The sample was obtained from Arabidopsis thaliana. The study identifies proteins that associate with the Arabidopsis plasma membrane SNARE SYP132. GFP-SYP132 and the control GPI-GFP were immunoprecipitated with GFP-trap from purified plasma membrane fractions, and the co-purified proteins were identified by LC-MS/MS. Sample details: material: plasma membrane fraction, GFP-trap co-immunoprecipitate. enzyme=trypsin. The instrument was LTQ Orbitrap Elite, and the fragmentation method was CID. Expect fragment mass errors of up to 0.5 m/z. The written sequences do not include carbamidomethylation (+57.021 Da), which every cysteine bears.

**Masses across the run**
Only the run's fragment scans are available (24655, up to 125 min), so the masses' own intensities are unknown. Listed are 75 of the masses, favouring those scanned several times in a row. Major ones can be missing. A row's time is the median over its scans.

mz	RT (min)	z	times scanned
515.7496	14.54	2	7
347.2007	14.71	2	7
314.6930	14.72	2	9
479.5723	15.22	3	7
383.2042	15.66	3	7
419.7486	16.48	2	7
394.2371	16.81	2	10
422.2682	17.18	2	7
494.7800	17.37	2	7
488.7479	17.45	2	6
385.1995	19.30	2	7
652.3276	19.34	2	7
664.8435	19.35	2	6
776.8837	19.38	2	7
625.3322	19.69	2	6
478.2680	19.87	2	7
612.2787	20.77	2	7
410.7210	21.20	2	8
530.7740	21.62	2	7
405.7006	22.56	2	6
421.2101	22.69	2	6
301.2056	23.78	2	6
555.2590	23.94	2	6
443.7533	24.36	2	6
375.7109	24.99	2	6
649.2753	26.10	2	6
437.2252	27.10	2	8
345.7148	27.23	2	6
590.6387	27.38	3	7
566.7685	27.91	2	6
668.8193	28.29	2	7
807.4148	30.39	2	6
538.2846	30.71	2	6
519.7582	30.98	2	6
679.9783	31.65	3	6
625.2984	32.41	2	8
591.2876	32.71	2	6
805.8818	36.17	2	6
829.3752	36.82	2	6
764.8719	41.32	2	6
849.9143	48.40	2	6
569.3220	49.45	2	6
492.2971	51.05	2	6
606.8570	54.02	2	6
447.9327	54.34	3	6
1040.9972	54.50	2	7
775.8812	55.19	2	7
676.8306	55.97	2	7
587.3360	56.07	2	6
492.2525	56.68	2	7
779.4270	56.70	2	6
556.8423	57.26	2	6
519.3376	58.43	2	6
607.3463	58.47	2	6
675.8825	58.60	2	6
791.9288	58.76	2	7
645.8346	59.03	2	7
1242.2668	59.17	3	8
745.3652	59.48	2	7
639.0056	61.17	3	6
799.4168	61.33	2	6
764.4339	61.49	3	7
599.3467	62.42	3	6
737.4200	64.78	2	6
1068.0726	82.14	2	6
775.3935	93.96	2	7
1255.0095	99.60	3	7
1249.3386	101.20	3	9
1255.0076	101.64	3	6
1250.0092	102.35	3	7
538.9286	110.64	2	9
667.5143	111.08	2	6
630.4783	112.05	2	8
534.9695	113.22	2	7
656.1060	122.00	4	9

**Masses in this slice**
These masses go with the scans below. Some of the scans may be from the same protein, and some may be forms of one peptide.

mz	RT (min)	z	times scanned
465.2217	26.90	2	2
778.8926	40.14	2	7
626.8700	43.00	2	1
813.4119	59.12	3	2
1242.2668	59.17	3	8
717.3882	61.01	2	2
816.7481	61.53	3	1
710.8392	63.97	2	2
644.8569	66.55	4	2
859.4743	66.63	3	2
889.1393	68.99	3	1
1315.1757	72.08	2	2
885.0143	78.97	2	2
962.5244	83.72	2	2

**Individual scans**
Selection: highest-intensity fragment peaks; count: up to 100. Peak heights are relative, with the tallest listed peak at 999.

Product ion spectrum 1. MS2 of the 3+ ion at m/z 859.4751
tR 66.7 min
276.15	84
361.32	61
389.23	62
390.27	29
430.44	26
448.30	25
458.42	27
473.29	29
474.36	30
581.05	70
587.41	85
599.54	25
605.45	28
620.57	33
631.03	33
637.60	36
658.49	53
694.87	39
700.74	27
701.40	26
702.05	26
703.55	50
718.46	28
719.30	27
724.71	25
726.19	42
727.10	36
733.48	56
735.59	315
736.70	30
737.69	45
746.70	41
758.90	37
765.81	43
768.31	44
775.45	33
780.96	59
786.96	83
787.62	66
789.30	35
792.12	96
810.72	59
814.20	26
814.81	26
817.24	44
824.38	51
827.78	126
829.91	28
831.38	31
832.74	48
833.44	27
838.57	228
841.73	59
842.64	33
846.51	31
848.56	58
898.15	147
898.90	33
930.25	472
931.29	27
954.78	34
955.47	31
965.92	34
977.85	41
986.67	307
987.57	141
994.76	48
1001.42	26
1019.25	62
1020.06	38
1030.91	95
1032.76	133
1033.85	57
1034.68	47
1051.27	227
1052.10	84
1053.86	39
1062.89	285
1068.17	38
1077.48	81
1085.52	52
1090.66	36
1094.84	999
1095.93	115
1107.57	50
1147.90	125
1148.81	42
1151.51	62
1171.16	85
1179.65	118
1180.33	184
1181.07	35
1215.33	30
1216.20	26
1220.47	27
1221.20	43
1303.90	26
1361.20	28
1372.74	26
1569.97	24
Ion assignments:
473.29 y4
733.48 y6
846.51 y7
1032.76 y9
637.60 y11^2
1372.74 y12
735.59 y13^2
792.12 y14^2
930.25 y16^2
986.67 y17^2
1051.27 y18^2
1094.84 y19^2
1179.65 y21^2
786.96 y21^3
1215.33 y22^2
276.15 b3
389.23 b4
718.46 b7
1107.57 b10
587.41 b6-18
1033.85 y9 13C
Call: FAGLSEIM[Oxidation]EIPVLKGEIIM[Oxidation]PTKK 99%

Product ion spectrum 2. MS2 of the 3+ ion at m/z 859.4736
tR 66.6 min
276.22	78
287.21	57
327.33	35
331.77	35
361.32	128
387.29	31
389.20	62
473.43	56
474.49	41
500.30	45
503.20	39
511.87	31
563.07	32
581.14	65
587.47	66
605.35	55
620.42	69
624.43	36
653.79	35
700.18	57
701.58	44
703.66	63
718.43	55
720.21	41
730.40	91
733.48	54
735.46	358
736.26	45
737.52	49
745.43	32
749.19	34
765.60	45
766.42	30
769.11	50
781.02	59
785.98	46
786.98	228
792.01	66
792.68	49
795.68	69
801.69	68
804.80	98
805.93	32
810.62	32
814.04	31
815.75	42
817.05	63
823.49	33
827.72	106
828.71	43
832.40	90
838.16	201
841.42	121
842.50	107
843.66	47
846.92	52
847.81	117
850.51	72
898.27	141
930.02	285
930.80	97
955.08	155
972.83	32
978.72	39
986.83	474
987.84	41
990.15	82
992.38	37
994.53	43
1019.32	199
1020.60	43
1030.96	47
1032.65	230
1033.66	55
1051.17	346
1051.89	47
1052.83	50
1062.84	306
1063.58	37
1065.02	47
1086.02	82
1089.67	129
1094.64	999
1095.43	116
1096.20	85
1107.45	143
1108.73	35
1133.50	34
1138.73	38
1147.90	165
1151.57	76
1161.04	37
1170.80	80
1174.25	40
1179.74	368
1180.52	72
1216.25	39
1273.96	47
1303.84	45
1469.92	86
The same precursor as scan 1 and at about the same time. The peaks in common include scan 1's y13^2, y14^2, y16^2, y17^2, y18^2, y19^2, y21^2 and y21^3.
Ion assignments:
473.43 y4
620.42 y5
733.48 y6
1032.65 y9
1469.92 y13
735.46 y13^2
792.01 y14^2
930.02 y16^2
986.83 y17^2
1051.17 y18^2
1094.64 y19^2
730.40 y19^3
1179.74 y21^2
786.98 y21^3
276.22 b3
389.20 b4
605.35 b6
718.43 b7
994.53 b9
1107.45 b10
1170.80 y21-18^2
1089.67 b10-18
361.32 a4
1033.66 y9 13C
Call: FAGLSEIM[Oxidation]EIPVLKGEIIM[Oxidation]PTKK 99%

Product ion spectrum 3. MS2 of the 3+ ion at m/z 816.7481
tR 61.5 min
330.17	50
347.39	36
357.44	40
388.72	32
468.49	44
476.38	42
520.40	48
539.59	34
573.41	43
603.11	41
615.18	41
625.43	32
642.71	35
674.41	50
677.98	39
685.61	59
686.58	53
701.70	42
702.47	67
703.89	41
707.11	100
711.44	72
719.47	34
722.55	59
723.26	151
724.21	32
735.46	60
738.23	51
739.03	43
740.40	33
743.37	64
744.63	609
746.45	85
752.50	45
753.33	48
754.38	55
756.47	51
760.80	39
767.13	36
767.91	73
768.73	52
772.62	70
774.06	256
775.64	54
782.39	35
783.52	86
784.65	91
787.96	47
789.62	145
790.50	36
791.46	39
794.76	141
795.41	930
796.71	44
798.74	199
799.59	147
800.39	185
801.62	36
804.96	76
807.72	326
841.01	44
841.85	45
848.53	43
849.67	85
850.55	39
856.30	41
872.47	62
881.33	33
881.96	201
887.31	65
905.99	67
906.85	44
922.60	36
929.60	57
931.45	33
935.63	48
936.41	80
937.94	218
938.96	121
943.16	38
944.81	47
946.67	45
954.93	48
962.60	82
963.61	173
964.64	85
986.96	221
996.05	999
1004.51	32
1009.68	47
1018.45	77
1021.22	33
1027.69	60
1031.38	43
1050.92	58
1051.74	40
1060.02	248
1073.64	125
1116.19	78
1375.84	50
Ion assignments:
674.41 y6
789.62 y7
936.41 y8
1073.64 y9
800.39 y14^2
937.94 y16^2
1060.02 y18^2
707.11 y18^3
744.63 y19^3
330.17 b3
573.41 b5
849.67 b7
962.60 b8
790.50 y7 13C
850.55 b7 13C
Call: SELKDLYINQAVHM[Oxidation]DISGNRK with an M+1 precursor 65%; SELKDLYIN[Deamidated]QAVHM[Oxidation]DISGNRK 25%; SELKDLYINQ[Deamidated]AVHM[Oxidation]DISGNRK 10%
Either deamidation, or the instrument picked a heavier isotope.

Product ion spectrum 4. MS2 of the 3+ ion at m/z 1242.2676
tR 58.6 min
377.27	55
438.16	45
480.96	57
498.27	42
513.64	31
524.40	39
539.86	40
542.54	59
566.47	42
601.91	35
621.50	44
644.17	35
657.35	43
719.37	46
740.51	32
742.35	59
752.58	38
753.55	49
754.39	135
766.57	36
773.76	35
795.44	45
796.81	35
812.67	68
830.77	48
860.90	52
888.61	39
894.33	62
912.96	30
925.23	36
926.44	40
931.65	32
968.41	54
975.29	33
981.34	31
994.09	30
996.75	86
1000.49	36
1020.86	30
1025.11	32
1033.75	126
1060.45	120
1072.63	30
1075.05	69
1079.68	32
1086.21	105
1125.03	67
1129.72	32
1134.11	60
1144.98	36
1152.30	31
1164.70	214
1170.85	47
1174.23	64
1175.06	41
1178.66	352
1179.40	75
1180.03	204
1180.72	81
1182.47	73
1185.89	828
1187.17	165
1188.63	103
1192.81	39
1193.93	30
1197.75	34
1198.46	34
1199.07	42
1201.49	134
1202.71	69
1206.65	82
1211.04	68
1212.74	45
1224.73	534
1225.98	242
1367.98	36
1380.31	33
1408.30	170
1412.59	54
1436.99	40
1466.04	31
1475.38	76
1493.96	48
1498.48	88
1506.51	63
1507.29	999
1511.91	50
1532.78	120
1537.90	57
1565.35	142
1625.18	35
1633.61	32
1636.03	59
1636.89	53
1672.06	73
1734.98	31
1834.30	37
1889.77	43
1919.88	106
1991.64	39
Ion assignments: no assignments
Call: unknown

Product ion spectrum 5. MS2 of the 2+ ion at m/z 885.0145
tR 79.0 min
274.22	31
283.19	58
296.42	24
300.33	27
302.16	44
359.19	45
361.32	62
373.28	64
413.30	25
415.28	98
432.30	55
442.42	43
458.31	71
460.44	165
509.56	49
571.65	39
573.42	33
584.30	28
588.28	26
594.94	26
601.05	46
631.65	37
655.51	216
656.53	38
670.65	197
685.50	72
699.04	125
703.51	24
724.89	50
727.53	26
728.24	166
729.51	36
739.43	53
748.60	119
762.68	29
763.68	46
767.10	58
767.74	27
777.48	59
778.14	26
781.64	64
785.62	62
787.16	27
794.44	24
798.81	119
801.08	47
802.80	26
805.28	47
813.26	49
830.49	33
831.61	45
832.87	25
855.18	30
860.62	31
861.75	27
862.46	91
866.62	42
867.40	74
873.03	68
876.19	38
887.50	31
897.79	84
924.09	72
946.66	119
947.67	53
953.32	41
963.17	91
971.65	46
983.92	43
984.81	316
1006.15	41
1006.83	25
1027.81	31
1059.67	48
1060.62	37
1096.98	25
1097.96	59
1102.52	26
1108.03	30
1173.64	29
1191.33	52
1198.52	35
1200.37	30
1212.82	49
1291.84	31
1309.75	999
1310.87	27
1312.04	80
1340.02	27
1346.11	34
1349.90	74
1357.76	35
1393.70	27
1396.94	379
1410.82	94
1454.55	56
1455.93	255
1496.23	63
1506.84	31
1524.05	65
Ion assignments:
571.65 y5
685.50 y6
798.81 y7
897.79 y8
984.81 y9
1097.96 y10
1212.82 y11
1309.75 y12
1396.94 y13
699.04 y13^2
748.60 y14^2
274.22 b2
373.28 b3
460.44 b4
785.62 b7
971.65 b9
1312.04 b12
1410.82 b13
1524.05 b14
781.64 y7-17
442.42 b4-18
432.30 a4
655.51 y12^2 or b6-17
1310.87 y12 13C
Call: CIVSPDLSVLNLVIVK 99%

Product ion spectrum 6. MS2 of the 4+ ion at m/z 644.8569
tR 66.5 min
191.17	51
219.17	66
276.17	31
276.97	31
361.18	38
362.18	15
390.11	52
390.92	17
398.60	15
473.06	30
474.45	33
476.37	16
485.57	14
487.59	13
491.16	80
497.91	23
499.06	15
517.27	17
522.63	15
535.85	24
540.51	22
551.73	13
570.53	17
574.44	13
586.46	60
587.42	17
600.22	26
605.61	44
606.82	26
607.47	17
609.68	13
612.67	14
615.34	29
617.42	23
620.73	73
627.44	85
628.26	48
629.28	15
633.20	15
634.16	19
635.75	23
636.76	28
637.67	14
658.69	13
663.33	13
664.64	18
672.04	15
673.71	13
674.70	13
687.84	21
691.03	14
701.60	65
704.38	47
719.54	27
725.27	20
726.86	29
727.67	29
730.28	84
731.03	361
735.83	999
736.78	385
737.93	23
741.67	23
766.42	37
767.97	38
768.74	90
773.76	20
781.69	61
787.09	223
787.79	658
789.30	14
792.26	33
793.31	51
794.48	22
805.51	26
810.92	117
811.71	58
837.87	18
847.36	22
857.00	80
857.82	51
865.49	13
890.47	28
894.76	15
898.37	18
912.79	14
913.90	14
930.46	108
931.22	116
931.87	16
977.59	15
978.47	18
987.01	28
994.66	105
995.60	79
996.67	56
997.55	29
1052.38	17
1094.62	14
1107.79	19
The same neutral mass as scan 2, in a different charge state and at about the same time. Recurring here: scan 2's b6, b9, y13^2, y14^2, y16^2, y17^2, y19^3 and y21^3.
Ion assignments:
735.83 y13^2
792.26 y14^2
930.46 y16^2
987.01 y17^2
730.28 y19^3
787.09 y21^3
219.17 b2
276.17 b3
605.61 b6
994.66 b9
810.92 y22^3 or b22^3
857.00 y15^2 or b16-18^2
995.60 b9 13C
Call: FAGLSEIM[Oxidation]EIPVLKGEIIM[Oxidation]PTKK 99%

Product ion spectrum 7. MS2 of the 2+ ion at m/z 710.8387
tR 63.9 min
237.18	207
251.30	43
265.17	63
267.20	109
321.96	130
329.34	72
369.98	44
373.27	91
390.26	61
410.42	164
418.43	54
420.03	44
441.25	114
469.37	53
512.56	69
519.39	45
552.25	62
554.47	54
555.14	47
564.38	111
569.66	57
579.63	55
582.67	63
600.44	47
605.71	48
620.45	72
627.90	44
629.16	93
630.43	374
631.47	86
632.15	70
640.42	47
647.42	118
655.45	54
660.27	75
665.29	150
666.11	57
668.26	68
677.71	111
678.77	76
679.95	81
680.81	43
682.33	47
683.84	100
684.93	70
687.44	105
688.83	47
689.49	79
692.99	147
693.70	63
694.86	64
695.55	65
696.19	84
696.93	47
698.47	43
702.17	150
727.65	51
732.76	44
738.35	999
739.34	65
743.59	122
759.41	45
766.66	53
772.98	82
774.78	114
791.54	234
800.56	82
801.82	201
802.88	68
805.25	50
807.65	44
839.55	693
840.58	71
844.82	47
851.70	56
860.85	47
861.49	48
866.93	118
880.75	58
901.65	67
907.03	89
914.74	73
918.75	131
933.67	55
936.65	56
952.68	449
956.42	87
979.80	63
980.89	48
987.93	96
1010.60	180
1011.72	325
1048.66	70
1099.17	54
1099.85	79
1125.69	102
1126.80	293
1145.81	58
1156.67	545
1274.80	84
Ion assignments:
738.35 y5
839.55 y6
952.68 y7
1156.67 y9
265.17 b2
469.37 b4
1274.80 b10
564.38 b5-18
665.29 b6-18
237.18 a2
441.25 a4
702.17 p-18^2
666.11 b6-18 13C
739.34 y5 13C
840.58 y6 13C
Call: TYGFLTPEFW[Dioxidation]K 85%

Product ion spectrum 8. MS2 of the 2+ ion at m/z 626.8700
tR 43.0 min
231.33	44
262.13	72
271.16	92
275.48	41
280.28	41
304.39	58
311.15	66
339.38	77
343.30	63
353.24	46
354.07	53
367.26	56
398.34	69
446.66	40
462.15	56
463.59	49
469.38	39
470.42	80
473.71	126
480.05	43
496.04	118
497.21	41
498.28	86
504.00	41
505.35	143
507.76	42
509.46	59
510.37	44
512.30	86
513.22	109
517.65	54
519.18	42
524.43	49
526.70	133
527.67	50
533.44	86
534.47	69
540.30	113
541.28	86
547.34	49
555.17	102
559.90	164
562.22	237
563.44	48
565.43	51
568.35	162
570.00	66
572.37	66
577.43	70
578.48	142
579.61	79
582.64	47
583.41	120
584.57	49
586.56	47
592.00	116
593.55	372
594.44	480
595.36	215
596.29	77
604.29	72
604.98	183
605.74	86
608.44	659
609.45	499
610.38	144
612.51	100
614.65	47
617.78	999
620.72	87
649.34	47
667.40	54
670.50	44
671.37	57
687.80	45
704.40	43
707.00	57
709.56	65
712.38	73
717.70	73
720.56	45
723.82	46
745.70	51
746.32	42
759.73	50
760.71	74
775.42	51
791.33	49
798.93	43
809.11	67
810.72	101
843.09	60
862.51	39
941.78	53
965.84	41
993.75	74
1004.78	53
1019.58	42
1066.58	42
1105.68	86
Ion assignments: no assignments
Call: unknown

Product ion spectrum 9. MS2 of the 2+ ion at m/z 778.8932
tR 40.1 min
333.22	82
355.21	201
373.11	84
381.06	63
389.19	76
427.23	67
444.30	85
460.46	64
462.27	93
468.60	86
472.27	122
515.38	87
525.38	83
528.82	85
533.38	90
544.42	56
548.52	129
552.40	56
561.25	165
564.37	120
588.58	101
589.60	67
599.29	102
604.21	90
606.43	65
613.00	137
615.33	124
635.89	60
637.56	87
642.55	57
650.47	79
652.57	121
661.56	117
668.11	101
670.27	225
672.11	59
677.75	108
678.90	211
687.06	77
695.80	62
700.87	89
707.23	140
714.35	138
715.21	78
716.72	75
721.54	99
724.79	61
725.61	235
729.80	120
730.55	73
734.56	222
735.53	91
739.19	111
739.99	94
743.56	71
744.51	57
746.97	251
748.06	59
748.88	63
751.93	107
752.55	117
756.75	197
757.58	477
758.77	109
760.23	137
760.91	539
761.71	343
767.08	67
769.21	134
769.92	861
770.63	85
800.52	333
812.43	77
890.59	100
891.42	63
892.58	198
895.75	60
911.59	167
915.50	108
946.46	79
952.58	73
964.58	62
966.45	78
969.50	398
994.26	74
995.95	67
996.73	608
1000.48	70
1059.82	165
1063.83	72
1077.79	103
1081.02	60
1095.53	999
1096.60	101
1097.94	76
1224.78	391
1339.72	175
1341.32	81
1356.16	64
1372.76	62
Ion assignments:
333.22 y3
462.27 y4
561.25 y5
757.58 y7
969.50 y9
1372.76 y13
687.06 y13^2
743.56 y14^2
373.11 b4
460.46 b5
588.58 b6
800.52 b8
996.73 b10
1095.53 b11
1224.78 b12
1339.72 b13
444.30 y4-18
544.42 y5-17
952.58 y9-17
355.21 b4-18
1077.79 b11-18
734.56 b14^2 or y14-18^2
769.92 p-18^2
758.77 y7 13C
1096.60 b11 13C
Call: ALSTSKPDPVVEDQA 99%

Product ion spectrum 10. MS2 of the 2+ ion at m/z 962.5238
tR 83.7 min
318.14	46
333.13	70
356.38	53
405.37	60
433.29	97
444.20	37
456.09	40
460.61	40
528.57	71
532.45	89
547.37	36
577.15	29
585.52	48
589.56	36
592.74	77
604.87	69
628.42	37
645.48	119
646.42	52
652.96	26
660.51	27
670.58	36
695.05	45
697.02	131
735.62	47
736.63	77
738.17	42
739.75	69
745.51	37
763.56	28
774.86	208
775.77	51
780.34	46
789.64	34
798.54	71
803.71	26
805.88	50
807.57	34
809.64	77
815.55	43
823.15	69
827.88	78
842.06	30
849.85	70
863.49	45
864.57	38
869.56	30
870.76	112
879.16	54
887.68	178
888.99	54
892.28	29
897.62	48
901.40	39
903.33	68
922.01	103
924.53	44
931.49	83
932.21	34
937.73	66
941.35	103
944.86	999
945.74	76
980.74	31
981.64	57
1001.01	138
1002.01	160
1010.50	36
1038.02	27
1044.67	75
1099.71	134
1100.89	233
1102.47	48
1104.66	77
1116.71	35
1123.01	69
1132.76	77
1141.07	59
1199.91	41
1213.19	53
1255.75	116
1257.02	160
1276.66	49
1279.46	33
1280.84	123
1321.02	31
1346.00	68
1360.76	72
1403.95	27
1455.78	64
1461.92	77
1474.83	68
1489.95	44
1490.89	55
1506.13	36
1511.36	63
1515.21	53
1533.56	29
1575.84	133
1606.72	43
Ion assignments:
433.29 y4
532.45 y5
645.48 y6
887.68 y8
1099.71 y10
1255.75 y12
1489.95 y14
924.53 b9
870.76 y8-17
807.57 b8-18
1132.76 b11-18
646.42 y6 13C
Call: GDVYSFGVVLLELVTGQK 99%

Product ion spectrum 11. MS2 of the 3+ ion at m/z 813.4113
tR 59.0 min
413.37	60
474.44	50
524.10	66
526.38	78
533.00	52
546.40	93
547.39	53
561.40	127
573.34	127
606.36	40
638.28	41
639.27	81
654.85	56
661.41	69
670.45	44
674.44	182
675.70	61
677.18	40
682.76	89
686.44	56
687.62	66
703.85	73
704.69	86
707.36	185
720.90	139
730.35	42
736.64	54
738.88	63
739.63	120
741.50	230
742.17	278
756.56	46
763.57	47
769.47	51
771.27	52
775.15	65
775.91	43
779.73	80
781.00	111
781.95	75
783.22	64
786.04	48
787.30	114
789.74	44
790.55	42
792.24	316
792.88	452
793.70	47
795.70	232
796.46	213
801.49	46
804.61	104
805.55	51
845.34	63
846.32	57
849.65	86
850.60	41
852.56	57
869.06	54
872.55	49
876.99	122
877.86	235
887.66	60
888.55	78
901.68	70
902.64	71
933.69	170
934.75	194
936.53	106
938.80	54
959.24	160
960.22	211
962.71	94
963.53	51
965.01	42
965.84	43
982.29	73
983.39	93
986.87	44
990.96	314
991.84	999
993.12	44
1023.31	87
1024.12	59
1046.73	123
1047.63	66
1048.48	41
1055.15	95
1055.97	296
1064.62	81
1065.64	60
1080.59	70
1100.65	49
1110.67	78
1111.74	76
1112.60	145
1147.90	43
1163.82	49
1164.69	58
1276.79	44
Ion assignments:
474.44 y4
561.40 y5
674.44 y6
936.53 y8
1064.62 y9
795.70 y14^2
876.99 y15^2
933.69 y16^2
990.96 y17^2
1055.15 y18^2
741.50 y19^3
573.34 b5
686.44 b6
849.65 b7
962.71 b8
983.39 b17^2
850.60 b7 13C
963.53 b8 13C
1065.64 y9 13C
Call: SELKDLYINQAVQM[Oxidation]DISGNRK 90%

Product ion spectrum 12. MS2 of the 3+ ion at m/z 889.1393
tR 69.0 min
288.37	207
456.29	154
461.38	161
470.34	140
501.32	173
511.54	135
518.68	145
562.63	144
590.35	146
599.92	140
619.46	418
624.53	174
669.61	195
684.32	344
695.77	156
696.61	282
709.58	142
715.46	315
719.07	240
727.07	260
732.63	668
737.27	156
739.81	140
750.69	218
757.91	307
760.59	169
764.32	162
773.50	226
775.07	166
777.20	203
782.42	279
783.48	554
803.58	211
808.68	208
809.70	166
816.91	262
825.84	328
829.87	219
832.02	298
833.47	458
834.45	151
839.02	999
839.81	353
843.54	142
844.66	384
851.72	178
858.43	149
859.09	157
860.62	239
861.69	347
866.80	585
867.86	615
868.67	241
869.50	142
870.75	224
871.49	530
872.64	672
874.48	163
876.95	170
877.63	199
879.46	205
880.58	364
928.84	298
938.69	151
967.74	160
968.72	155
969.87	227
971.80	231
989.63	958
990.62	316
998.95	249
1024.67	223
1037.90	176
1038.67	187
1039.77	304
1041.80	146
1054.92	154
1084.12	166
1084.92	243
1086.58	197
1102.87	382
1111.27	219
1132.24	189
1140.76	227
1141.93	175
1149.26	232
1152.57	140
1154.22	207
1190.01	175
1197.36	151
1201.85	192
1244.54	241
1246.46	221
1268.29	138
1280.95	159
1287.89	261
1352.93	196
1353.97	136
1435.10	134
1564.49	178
Ion assignments:
288.37 y2
619.46 y5
732.63 y6
833.47 y7
989.63 y9
1102.87 y10
1201.85 y11
757.91 y14^2
872.64 y16^2
1152.57 b10
782.42 b14^2
839.02 b15^2
967.74 b18^2
1132.24 b21^2
1190.01 b22^2
1246.46 b23^2
501.32 y4-17
834.45 y7 13C
990.62 y9 13C
Call: LVEFM[Oxidation]TGKDDKIAVLVGTITDDLR 98%

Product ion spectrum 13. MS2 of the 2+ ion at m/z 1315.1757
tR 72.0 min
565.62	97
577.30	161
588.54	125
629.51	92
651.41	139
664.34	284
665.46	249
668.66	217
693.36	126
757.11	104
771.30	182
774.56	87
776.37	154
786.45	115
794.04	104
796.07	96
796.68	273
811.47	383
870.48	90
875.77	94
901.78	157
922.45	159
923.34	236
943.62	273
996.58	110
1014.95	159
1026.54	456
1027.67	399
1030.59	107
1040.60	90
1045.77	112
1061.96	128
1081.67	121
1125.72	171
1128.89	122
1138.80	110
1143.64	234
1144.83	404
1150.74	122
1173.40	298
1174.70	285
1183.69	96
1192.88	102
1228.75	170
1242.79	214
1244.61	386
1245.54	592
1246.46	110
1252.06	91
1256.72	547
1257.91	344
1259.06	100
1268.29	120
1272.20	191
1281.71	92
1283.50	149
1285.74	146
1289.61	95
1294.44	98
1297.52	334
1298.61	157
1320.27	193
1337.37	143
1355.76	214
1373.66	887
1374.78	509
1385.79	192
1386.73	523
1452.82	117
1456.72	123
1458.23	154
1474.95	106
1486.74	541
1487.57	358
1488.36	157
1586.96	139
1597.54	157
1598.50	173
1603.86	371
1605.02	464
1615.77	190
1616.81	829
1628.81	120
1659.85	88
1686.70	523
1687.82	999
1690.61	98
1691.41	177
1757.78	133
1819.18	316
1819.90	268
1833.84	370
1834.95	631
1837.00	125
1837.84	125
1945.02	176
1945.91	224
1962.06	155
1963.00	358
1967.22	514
Ion assignments:
577.30 y5
664.34 y6
811.47 y7
1026.54 y9
1244.61 y11
1373.66 y12
1486.74 y13
1615.77 y14
1686.70 y15
1833.84 y16
1962.06 y17
943.62 b8
1143.64 b10
1256.72 b11
1385.79 b12
1456.72 b13
1603.86 b14
922.45 y8-17
651.41 b6-17
996.58 b9-18
1125.72 b10-18
1586.96 b14-17
1228.75 a11
1257.91 b11 13C
1374.78 y12 13C
1487.57 y13 13C
Call: LKLELAQFAELEAFSQFSSDLDK 99%

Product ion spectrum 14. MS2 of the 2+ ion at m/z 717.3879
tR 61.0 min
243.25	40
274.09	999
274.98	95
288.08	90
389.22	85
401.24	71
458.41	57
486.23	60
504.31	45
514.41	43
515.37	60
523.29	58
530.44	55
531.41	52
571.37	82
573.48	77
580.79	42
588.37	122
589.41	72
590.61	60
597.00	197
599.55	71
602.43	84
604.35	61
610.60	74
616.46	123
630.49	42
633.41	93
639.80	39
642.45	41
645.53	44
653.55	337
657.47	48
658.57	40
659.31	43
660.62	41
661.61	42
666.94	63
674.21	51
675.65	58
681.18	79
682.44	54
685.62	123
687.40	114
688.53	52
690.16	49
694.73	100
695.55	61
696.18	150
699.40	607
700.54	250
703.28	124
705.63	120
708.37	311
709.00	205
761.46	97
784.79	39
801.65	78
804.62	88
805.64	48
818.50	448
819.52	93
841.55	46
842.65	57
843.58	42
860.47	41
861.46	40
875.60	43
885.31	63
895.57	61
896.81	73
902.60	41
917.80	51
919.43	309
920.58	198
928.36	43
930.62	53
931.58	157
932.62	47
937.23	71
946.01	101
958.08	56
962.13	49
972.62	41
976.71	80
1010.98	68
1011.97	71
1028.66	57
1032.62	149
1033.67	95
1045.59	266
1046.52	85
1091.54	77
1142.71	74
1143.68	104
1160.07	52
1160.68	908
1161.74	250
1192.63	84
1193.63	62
Ion assignments:
274.09 y2
504.31 y4
633.41 y5
761.46 y6
818.50 y7
931.58 y8
1192.63 y10
597.00 y10^2
653.55 y11^2
616.46 b5
801.65 b7
930.62 b8
1160.68 b10
1142.71 b10-18
1143.68 b10-17
902.60 a8
389.22 y3 or b3
1045.59 y9 or b9
708.37 p-18^2
819.52 y7 13C
932.62 y8 13C
1161.74 b10 13C
1193.63 y10 13C
Call: KLFNLGKEDDVR 99%

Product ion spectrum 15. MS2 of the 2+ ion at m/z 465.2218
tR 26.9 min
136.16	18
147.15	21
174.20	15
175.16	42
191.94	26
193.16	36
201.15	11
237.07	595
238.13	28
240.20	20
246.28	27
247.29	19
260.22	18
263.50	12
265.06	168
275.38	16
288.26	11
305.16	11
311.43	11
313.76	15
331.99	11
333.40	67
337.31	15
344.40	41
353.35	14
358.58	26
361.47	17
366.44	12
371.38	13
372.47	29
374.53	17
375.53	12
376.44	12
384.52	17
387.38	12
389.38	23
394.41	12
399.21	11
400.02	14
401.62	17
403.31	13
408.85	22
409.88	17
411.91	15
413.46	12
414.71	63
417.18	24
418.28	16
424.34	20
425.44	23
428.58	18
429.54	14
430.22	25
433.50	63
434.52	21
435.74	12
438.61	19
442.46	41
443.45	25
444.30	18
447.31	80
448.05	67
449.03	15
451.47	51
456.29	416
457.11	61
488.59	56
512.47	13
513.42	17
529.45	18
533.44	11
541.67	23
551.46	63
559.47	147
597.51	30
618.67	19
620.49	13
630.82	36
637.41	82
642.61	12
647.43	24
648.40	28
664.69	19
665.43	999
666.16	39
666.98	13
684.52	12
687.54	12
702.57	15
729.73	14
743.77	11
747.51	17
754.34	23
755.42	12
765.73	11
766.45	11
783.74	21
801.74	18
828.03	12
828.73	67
Ion assignments:
147.15 y1
246.28 y2
333.40 y3
551.46 y4
665.43 y5
265.06 b2
597.51 b4
647.43 y5-18
648.40 y5-17
237.07 a2
456.29 p-18^2
Call: TYNW[Dioxidation]SVK 90%

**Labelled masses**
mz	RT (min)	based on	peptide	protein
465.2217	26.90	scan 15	TYNW[Dioxidation]SVK	RPL37B (or a close relative)
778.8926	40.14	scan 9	ALSTSKPDPVVEDQA	RPS2C
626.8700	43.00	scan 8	no label	-
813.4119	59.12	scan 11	SELKDLYINQAVQM[Oxidation]DISGNRK	RPS7B
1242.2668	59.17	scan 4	no label	-
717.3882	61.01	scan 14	KLFNLGKEDDVR	RPS6B
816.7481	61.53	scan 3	SELKDLYINQAVHM[Oxidation]DISGNRK with an M+1 precursor (uncertain)	RPS7C
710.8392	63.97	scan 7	TYGFLTPEFW[Dioxidation]K	RPS2C (or a close relative)
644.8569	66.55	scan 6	FAGLSEIM[Oxidation]EIPVLKGEIIM[Oxidation]PTKK	RPL31
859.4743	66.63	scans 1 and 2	FAGLSEIM[Oxidation]EIPVLKGEIIM[Oxidation]PTKK	RPL31
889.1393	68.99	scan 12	LVEFM[Oxidation]TGKDDKIAVLVGTITDDLR	RPL18C
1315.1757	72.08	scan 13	LKLELAQFAELEAFSQFSSDLDK	atpA
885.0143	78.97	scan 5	CIVSPDLSVLNLVIVK	RPS6B (or a close relative)
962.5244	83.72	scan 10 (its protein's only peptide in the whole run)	GDVYSFGVVLLELVTGQK	At5g48380 (rests on one peptide)

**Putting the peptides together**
- Scans 5 and 14: 2 peptides of Small ribosomal subunit protein eS6y (RPS6B, P51430). These scans cover residues 102-117 and 145-156 of its 249 residues. 1 of the peptides could also come from a close relative.
- Scans 7 and 9: 2 peptides of Small ribosomal subunit protein uS5x (RPS2C, P49688). These scans cover residues 241-251 and 271-285 of its 285 residues. 1 of the peptides could also come from a close relative.